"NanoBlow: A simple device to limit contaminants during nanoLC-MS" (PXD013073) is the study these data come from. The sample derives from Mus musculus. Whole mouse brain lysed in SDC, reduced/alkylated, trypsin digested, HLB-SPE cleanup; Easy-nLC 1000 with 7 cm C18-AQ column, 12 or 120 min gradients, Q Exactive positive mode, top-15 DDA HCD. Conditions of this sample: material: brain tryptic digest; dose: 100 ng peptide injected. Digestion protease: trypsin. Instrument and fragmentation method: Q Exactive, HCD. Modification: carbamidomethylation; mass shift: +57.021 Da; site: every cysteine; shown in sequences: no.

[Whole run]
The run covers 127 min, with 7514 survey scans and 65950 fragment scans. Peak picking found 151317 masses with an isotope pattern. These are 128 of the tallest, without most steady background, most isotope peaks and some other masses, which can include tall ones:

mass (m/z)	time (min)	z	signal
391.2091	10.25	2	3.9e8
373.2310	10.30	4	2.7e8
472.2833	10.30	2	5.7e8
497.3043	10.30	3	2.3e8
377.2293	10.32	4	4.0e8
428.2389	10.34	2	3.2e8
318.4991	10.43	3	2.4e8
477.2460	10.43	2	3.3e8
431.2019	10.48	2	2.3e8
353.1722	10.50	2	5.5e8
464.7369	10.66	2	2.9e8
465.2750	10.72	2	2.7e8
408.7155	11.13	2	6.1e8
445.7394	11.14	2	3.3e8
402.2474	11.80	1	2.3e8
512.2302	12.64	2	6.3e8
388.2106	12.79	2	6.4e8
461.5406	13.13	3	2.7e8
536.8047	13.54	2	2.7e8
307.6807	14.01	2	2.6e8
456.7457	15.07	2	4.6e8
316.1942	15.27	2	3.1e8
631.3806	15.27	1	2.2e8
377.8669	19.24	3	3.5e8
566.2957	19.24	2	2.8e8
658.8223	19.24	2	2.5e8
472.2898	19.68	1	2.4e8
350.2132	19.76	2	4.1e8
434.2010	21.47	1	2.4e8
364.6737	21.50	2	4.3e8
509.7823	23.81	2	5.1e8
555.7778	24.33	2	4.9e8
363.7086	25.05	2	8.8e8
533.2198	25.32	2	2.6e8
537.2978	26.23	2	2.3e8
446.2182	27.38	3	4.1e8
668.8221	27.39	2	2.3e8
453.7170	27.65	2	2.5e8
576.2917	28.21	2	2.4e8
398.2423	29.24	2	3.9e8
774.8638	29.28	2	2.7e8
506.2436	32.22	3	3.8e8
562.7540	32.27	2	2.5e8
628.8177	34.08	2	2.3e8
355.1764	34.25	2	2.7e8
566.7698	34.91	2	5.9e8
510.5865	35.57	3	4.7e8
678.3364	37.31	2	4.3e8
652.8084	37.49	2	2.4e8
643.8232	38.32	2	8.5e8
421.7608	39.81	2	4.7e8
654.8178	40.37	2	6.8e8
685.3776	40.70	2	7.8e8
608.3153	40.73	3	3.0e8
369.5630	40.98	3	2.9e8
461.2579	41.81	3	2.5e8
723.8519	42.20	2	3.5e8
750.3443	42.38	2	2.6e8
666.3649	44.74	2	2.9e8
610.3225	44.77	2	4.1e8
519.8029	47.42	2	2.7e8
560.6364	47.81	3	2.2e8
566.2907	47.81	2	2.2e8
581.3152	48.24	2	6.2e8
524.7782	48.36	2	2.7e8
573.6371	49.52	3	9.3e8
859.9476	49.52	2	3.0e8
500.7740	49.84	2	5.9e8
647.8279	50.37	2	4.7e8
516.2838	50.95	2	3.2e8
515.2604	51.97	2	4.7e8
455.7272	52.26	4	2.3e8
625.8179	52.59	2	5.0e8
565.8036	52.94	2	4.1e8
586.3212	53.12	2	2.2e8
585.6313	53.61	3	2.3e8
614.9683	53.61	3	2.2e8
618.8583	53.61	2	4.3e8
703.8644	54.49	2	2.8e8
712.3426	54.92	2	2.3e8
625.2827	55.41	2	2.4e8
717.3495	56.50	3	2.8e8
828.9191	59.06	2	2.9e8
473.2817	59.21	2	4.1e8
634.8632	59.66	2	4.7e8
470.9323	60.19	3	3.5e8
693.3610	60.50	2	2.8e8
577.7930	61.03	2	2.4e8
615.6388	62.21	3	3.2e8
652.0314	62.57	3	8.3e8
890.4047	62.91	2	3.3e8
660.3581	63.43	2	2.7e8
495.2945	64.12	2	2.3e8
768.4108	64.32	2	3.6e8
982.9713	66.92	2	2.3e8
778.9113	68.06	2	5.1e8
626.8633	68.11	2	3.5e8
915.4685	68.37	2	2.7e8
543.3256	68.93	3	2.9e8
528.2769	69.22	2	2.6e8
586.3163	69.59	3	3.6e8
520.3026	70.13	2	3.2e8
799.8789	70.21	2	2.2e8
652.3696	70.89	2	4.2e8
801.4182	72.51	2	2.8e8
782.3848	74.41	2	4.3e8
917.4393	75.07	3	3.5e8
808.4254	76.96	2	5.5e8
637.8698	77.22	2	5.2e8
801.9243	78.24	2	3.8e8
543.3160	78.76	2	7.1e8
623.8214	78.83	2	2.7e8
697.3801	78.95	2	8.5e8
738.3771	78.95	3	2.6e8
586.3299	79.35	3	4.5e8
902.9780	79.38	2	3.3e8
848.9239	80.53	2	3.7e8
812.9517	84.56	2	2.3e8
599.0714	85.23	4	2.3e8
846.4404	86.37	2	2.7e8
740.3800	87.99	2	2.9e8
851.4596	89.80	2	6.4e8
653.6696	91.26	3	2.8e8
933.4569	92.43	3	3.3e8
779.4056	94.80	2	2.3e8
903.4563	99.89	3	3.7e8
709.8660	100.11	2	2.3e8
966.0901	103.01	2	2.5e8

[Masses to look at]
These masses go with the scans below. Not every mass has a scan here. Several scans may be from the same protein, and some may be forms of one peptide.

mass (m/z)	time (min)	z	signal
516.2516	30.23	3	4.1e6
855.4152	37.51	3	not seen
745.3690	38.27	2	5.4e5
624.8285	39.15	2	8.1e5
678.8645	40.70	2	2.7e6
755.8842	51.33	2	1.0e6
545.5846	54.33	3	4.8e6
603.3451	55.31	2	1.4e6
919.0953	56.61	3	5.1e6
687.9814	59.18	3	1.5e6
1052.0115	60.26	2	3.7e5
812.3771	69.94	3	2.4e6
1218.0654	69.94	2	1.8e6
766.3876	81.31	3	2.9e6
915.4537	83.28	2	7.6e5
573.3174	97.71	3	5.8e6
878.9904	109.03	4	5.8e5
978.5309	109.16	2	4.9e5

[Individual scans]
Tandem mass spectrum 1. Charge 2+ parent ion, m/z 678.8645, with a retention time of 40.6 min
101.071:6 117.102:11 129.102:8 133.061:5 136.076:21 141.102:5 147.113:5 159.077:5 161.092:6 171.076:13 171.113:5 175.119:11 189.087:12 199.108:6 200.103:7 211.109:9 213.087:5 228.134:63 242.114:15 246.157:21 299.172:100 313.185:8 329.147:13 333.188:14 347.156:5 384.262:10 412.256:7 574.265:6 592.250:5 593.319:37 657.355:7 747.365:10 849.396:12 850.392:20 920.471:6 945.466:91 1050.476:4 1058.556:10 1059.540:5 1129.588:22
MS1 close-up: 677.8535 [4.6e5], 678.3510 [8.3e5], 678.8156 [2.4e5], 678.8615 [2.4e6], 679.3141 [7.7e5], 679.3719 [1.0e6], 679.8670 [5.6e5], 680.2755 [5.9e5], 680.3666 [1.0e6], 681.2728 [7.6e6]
Matches: {"VQALPTPTTN(+0.98)GTR": "95%"}
From: Kinesin-like protein KIF21A (Kif21a, Q9QXL2)
Annotation:
- immonium Q, 101.071
- internal GT, 159.077
- internal PT-CO, 171.113
- y1, 175.119
- internal PT, 199.108
- internal QA, 200.103
- b2-NH3, 211.109
- b2, 228.134
- b3, 299.172
- internal QAL, 313.185
- y3, 333.188
- a4, 384.262
- b4, 412.256
- y7, 747.365
- y9, 945.466
- y10, 1058.556
- y11, 1129.588

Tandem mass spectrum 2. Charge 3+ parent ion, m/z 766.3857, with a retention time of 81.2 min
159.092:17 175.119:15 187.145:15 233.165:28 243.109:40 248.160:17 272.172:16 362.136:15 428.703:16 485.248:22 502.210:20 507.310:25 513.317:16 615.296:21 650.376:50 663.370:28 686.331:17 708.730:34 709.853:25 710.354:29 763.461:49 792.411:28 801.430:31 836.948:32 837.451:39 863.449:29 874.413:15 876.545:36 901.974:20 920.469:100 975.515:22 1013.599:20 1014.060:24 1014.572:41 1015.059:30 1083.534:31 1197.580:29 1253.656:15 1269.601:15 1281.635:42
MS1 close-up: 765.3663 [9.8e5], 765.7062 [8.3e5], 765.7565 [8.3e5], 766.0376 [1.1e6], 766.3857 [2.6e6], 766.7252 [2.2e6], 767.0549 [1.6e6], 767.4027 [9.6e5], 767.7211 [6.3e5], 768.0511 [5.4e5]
Matches: {"NQMQIASTLLNYGAETNTVTK": "99%"}
From: Ankyrin-2 (Ank2, Q8C8R3)
Annotation:
- b2, 243.109
- y2, 248.160
- b4, 502.210
- b5, 615.296
- y6, 663.370
- b6, 686.331
- y7, 792.411
- y8, 863.449
- b8, 874.413
- y9, 920.469
- y10, 1083.534
- y11, 1197.580

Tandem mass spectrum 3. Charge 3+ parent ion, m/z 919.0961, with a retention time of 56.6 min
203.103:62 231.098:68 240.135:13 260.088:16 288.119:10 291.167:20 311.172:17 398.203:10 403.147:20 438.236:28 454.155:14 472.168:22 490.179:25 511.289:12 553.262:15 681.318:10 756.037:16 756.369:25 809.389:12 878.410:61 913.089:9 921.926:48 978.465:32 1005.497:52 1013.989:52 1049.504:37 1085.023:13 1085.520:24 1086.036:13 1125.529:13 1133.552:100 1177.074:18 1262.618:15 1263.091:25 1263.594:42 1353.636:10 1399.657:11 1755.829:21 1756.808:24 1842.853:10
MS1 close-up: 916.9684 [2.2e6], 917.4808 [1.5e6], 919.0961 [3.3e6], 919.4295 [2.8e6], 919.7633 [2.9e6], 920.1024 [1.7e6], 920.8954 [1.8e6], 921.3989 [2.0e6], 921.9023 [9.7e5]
Matches: {"TEGDSPAAALSPQMHQEPVQQDFSGK": "99%"}
From: Ankyrin-2 (Ank2, Q8C8R3)
Annotation:
- a2, 203.103
- b2, 231.098
- internal PAA, 240.135
- internal GDS, 260.088
- b3, 288.119
- y3, 291.167
- internal PAAA, 311.172
- b4, 403.147
- y4, 438.236
- b5-H2O, 472.168
- b5, 490.179
- internal PAAALS, 511.289
- y5, 553.262
- y6, 681.318
- y15^2, 878.410
- precursor-H2O^3, 913.089
- y16^2, 921.926
- y17^2, 978.465
- y9, 1005.497
- y18^2, 1013.989
- y19^2, 1049.504
- y20^2, 1085.023
- y20^2 M+1, 1085.520
- y21^2, 1133.552
- y22^2, 1177.074
- y24^2, 1263.091
- y24^2 M+1, 1263.594
- y12, 1399.657
- y15, 1755.829
- y16, 1842.853

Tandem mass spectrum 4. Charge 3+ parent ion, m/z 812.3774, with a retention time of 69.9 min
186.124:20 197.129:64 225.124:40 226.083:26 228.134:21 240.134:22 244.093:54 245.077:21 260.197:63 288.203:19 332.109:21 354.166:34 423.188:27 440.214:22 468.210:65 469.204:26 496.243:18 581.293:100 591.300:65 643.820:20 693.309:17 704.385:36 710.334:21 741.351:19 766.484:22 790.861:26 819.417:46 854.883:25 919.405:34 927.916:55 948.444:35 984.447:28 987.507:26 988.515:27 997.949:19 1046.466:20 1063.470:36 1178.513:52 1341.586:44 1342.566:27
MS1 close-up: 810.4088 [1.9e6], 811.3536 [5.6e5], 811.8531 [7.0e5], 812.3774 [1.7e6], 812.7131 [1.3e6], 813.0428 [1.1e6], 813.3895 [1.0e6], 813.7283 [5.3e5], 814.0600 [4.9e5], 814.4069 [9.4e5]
Matches: {"(-17.03)-QLENLEQQKYDDEDISEDIK": "99%"}
From: V-type proton ATPase subunit H (Atp6v1h, Q8BVE3)
Annotation:
- a2, 197.129
- b2, 225.124
- internal EN-H2O, 226.083
- internal NL, 228.134
- internal EN, 244.093
- internal DE, 245.077
- y2, 260.197
- internal SED, 332.109
- b3, 354.166
- a4, 440.214
- b4, 468.210
- b5, 581.293
- y5, 591.300
- b6-NH3, 693.309
- y6, 704.385
- b6, 710.334
- y13-NH3^2, 790.861
- y7, 819.417
- y14-NH3^2, 854.883
- y15-NH3^2, 919.405
- y15^2, 927.916
- y8, 948.444
- y16^2, 984.447
- y9-NH3, 1046.466
- y9, 1063.470
- y10, 1178.513
- y11, 1341.586

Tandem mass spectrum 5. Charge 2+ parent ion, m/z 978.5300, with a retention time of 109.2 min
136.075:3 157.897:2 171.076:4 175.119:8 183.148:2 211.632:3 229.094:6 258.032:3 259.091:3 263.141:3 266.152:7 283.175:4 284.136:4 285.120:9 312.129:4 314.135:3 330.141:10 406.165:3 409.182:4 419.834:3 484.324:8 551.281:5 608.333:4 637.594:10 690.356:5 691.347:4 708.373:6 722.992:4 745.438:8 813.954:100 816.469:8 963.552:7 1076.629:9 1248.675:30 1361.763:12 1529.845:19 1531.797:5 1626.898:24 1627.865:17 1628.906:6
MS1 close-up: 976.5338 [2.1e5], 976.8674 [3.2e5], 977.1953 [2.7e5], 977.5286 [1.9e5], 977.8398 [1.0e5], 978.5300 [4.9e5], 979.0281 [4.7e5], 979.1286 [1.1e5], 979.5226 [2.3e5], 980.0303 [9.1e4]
Matches: {"GGNTPPALGDLFAGGFPVLR": "99%"}
From: WAS/WASL-interacting protein family member 3 (Wipf3, P0C7L0)
Annotation:
- y1, 175.119
- b3, 229.094
- internal PPA, 266.152
- b4-H2O, 312.129
- b4, 330.141
- b5-H2O, 409.182
- y4, 484.324
- internal PPALGD, 551.281
- b8-H2O, 690.356
- b8-NH3, 691.347
- b8, 708.373
- y7, 745.438
- y16^2, 813.954
- y8, 816.469
- y9, 963.552
- y10, 1076.629
- y12, 1248.675
- y13, 1361.763
- y15, 1529.845
- y16, 1626.898

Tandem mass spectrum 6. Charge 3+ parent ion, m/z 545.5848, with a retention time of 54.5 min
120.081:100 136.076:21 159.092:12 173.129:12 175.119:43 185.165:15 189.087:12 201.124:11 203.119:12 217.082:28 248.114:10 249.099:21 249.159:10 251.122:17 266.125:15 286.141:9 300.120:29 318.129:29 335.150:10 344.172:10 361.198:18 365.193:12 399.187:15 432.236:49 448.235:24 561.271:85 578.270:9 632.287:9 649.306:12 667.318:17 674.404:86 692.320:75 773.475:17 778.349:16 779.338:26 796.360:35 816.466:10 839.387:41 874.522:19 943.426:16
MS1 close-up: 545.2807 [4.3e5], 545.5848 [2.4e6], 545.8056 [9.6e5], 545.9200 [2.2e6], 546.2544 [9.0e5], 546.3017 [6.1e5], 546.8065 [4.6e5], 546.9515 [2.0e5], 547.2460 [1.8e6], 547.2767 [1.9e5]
Matches: {"QHVGSSAEFMEAWR": "99%"}
From: Calretinin (Calb2, Q08331)
Annotation:
- immonium F, 120.081
- immonium W, 159.092
- y1, 175.119
- b2-H2O, 248.114
- b2-NH3, 249.099
- b2, 266.125
- y2-NH3, 344.172
- y2, 361.198
- b3, 365.193
- y3, 432.236
- b6-H2O, 578.270
- b7-H2O, 649.306
- b7, 667.318
- y5, 692.320
- b8-H2O, 778.349
- b8-NH3, 779.338
- b8, 796.360
- y6, 839.387
- b9, 943.426

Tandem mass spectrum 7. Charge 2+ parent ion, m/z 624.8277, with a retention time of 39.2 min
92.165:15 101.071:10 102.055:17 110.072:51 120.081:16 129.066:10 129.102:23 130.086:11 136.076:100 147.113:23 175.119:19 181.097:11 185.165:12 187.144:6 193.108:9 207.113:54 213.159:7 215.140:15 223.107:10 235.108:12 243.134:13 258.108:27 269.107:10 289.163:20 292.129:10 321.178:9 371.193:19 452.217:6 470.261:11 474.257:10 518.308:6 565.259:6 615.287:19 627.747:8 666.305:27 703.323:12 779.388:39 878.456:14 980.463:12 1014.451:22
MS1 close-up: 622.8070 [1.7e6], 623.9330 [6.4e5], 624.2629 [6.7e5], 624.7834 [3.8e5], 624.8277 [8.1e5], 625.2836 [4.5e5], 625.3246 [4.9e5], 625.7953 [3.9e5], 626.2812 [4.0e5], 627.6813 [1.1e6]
Matches: {"AGELVLTSESSR": "99%"}
From: Large ribosomal subunit protein mL62 (Mrpl58, Q8R035)
Annotation:
- a2, 101.071
- immonium E, 102.055
- b2, 129.066
- y1, 175.119
- b3, 258.108
- b4, 371.193
- b5, 470.261
- y5, 565.259
- y6, 666.305
- y7, 779.388
- y8, 878.456

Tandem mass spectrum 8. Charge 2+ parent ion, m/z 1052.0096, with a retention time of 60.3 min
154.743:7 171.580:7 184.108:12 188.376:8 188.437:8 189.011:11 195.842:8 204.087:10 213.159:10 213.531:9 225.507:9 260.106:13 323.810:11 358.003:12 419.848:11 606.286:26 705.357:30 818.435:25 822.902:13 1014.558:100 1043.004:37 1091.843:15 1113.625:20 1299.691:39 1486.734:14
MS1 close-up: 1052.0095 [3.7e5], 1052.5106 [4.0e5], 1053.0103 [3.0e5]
Matches: {"QMAGTEGEGEVPVLVTSENR": "90%"}
From: Ankyrin-2 (Ank2, Q8C8R3)
Annotation:
- internal VL, 213.159
- b2, 260.106
- y5, 606.286
- y6, 705.357
- y7, 818.435
- y9, 1014.558
- precursor-H2O^2, 1043.004
- y10, 1113.625
- y12, 1299.691

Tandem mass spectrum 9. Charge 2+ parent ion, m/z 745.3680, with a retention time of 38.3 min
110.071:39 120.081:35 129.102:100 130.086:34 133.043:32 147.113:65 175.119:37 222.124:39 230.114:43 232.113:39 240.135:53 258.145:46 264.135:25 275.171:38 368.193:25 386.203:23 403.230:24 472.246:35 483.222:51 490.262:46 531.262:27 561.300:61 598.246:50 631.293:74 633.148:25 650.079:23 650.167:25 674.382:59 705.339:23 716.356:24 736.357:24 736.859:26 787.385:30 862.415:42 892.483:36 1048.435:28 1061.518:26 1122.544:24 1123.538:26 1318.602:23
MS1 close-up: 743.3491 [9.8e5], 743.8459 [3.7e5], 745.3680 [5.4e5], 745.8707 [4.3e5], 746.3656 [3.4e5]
Matches: {"(-17.03)-QKQDDFALASQQK": "99%"}
From: 3-ketoacyl-CoA thiolase A, peroxisomal (Acaa1a, Q921H8)
Annotation:
- immonium F, 120.081
- y1-H2O, 129.102
- y1-NH3, 130.086
- y1, 147.113
- b2-H2O, 222.124
- b2, 240.135
- y2-NH3, 258.145
- y2, 275.171
- b3, 368.193
- y3-NH3, 386.203
- y3, 403.230
- b4, 483.222
- y4, 490.262
- y5, 561.300
- b5, 598.246
- y6, 674.382
- precursor-H2O^2, 736.357
- precursor-NH3^2, 736.859
- y8, 892.483
- y10, 1122.544
- y10 M+1, 1123.538

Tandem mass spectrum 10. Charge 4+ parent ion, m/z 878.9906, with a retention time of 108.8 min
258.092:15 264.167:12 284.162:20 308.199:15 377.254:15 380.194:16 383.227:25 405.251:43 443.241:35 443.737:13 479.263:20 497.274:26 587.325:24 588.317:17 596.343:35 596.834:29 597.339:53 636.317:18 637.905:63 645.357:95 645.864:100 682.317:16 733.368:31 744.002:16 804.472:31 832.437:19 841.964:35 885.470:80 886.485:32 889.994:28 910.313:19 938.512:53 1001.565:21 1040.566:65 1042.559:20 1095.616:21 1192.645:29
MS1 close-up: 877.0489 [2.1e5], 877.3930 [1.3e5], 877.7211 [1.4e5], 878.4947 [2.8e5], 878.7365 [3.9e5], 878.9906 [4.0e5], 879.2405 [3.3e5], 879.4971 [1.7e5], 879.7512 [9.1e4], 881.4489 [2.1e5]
Matches: {"VNPSVVPPPLPCAPPLPPPPPTPPPLPPASALSDK with an M+2 precursor": "60%"}
From: WAS/WASL-interacting protein family member 3 (Wipf3, P0C7L0), if the peptide is right
Annotation:
- internal PC, 258.092
- internal PSV, 284.162
- internal PPL, 308.199
- b4-H2O, 380.194
- internal PSVV, 383.227
- internal PPPL, 405.251
- y9^2, 443.241
- b5-H2O, 479.263
- b5, 497.274
- internal PPPPPT, 587.325
- y12-NH3^2, 588.317
- b6, 596.343
- y12^2, 596.834
- y12^2 M+1, 597.339
- internal PPLPCA, 636.317
- y13^2, 645.357
- y13^2 M+1, 645.864
- y9, 885.470
- y18^2, 889.994
- y19^2, 938.512
- y11, 1095.616
- y12, 1192.645

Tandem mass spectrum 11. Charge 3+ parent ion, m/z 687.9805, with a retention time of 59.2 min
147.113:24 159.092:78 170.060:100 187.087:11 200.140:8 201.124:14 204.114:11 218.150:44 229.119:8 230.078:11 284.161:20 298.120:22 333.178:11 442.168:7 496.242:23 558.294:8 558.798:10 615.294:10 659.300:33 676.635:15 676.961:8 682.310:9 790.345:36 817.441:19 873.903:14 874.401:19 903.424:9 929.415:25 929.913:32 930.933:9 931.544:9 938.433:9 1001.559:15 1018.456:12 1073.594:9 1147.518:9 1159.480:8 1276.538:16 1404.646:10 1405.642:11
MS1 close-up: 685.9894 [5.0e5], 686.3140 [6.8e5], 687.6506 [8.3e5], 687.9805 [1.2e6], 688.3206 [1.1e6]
Matches: {"WQDN(+0.98)IKEEDIMYYDAK": "70%", "WQDNIKEEDIMYYDAK with an M+1 precursor": "20%", "WQ(+0.98)DNIKEEDIMYYDAK": "5%"}
From: Voltage-dependent calcium channel subunit alpha-2/delta-2 (Cacna2d2, Q6PHS9)
Annotation, assuming the first:
- y1, 147.113
- immonium W, 159.092
- y2-H2O, 200.140
- y2-NH3, 201.124
- y2, 218.150
- internal N(+0.98)I, 229.119
- b2-NH3, 298.120
- y3, 333.178
- y4, 496.242
- y5, 659.300
- precursor-NH3^3, 682.310
- y6, 790.345
- y14^2, 874.401
- y7, 903.424
- y15-H2O^2, 929.415
- y15-NH3^2, 929.913
- y15^2, 938.433
- y8, 1018.456
- y9, 1147.518
- b9, 1159.480
- y10, 1276.538
- y11, 1404.646
- y11 M+1, 1405.642

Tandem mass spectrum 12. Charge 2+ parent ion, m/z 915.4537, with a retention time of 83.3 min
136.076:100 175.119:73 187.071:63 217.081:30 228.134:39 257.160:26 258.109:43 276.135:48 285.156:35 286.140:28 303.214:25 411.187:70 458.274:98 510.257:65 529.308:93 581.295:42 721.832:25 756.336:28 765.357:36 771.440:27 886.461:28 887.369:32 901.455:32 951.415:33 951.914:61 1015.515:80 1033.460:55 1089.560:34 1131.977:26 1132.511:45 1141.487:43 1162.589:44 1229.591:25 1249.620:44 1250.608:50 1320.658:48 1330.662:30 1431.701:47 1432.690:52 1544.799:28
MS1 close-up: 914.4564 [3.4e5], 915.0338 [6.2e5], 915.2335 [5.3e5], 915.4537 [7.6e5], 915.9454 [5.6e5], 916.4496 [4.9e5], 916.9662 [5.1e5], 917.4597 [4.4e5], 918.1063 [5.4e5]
Matches: {"(-17.03)-QLGEVASFGGSNIEPSVR": "90%"}
From: Dystrophin (Dmd, P11531)
Annotation:
- y1, 175.119
- y2-NH3, 257.160
- internal GEV, 286.140
- b4, 411.187
- y4, 458.274
- b5, 510.257
- b6, 581.295
- y10, 1015.515
- y11, 1162.589
- y12, 1249.620
- y13, 1320.658

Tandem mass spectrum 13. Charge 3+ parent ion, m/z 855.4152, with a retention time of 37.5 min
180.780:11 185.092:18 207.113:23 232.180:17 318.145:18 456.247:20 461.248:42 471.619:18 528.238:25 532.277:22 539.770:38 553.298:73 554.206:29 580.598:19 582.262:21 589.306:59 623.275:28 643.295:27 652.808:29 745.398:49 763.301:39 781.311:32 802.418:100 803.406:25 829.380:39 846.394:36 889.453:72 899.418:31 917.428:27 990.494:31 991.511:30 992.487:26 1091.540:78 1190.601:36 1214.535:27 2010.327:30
Matches: {"STAGTGASAAAAGGGGSAAVTTSGGVGAGAGTR": "90%"}
From: Arf-GAP with GTPase, ANK repeat and PH domain-containing protein 2 (Agap2, Q3UHD9)
Annotation:
- y5, 461.248
- b7-H2O, 528.238
- y6, 532.277
- y7, 589.306
- y9, 745.398
- y10, 802.418
- b11, 846.394
- y11, 889.453
- b12-H2O, 899.418
- b12, 917.428
- y12, 990.494
- y13, 1091.540
- y14, 1190.601
- b17-H2O, 1214.535

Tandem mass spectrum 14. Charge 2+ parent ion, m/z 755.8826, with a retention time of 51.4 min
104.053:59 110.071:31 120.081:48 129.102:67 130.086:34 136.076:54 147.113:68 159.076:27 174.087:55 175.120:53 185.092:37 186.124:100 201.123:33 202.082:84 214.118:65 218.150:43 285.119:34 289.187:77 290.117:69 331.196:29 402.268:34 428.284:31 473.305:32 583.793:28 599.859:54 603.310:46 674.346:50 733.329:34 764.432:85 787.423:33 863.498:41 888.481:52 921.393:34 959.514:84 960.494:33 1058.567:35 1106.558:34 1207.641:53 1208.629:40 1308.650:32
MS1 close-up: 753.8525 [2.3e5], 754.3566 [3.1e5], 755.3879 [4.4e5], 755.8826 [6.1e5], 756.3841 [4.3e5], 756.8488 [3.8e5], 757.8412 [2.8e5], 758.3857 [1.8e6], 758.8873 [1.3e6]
Matches: {"TGMYVATLAGSQSPK": "99%"}
From: Sodium-dependent proline transporter (Slc6a7, Q6PGE7)
Annotation:
- immonium M, 104.053
- y1-H2O, 129.102
- y1-NH3, 130.086
- immonium Y, 136.076
- y1, 147.113
- b2, 159.076
- b3, 290.117
- y3, 331.196
- y6, 603.310
- y7, 674.346
- y8, 787.423
- y9, 888.481
- y10, 959.514
Probably co-isolated: NSTTDQVYQAIAAK (2+, m/z 755.38): b2 202.082, y2 218.150, y3 289.187, y4 402.268, y5 473.305, y7 764.432, y8 863.498

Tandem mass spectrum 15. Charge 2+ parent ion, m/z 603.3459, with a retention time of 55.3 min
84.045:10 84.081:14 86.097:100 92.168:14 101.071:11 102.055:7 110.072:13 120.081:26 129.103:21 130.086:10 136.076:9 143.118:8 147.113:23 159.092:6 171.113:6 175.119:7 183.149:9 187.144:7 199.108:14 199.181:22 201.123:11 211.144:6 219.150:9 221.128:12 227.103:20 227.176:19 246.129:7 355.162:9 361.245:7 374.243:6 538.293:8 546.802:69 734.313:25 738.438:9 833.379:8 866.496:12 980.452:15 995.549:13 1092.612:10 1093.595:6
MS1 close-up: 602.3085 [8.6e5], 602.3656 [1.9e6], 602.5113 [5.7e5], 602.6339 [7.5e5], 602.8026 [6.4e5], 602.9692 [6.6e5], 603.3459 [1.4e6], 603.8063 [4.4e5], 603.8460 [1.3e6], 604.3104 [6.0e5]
Matches: {"IPEQTYITLK": "99%"}
From: Centrosomal protein of 170 kDa (Cep170, Q6A065)
Annotation:
- immonium E-H2O, 84.045
- immonium K-NH3, 84.081
- immonium L/I, 86.097
- immonium Q, 101.071
- immonium E, 102.055
- y1-H2O, 129.103
- y1-NH3, 130.086
- immonium Y, 136.076
- y1, 147.113
- a2, 183.149
- internal PE-CO, 199.108
- b2, 211.144
- internal PE, 227.103
- internal PEQ, 355.162
- y3, 361.245
- y9-NH3^2, 538.293
- y9^2, 546.802
- y6, 738.438
- y7, 866.496
- y8, 995.549
- y9, 1092.612

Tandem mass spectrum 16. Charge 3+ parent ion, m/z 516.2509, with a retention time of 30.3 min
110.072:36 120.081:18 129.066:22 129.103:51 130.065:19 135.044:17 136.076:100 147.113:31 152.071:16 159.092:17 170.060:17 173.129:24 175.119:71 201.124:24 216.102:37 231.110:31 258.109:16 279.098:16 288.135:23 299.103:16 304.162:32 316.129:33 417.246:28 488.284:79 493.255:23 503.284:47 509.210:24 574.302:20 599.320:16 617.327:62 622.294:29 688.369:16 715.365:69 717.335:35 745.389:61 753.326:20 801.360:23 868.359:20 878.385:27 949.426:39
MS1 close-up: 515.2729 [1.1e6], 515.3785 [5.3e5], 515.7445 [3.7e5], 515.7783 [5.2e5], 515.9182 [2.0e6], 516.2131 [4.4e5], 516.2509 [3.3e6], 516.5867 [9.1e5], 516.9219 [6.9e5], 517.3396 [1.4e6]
Matches: {"IN(+0.98)AANIATDDERDK": "55%", "INAAN(+0.98)IATDDERDK": "15%", "LGRQQRDMEEER": "10%"}
From: Sodium/potassium-transporting ATPase subunit beta-2 (Atp1b2, P14231), if the peptide is right
Annotation, assuming the first:
- y1-H2O, 129.103
- y1, 147.113
- a2, 201.124
- y13^2, 717.335
- y7, 878.385
- y8, 949.426

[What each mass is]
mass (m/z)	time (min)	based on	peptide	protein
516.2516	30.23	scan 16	IN(+0.98)AANIATDDERDK (uncertain)	Atp1b2, if the peptide is right
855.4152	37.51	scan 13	STAGTGASAAAAGGGGSAAVTTSGGVGAGAGTR	Agap2
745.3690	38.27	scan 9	(-17.03)-QKQDDFALASQQK	Acaa1a
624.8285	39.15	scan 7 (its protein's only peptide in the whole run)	AGELVLTSESSR	Mrpl58 (rests on one peptide)
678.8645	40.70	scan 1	VQALPTPTTN(+0.98)GTR	Kif21a
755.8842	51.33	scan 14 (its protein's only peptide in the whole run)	TGMYVATLAGSQSPK	Slc6a7 (rests on one peptide)
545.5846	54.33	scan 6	QHVGSSAEFMEAWR	Calb2
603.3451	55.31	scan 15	IPEQTYITLK	Cep170
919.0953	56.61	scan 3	TEGDSPAAALSPQMHQEPVQQDFSGK	Ank2
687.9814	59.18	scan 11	WQDN(+0.98)IKEEDIMYYDAK (modification uncertain)	Cacna2d2
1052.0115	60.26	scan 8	QMAGTEGEGEVPVLVTSENR	Ank2
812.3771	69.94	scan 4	(-17.03)-QLENLEQQKYDDEDISEDIK	Atp6v1h
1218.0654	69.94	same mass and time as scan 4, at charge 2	(-17.03)-QLENLEQQKYDDEDISEDIK	Atp6v1h
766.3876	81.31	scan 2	NQMQIASTLLNYGAETNTVTK	Ank2
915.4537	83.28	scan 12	(-17.03)-QLGEVASFGGSNIEPSVR	Dmd
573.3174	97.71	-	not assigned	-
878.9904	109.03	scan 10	VNPSVVPPPLPCAPPLPPPPPTPPPLPPASALSDK with an M+2 precursor (uncertain)	Wipf3, if the peptide is right
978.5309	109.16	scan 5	GGNTPPALGDLFAGGFPVLR	Wipf3

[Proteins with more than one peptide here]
- Scans 2, 3 and 8: 3 peptides of Ankyrin-2 (Ank2, Q8C8R3). These scans cover residues 640-660, 2598-2617 and 3682-3707 of its 3898 residues.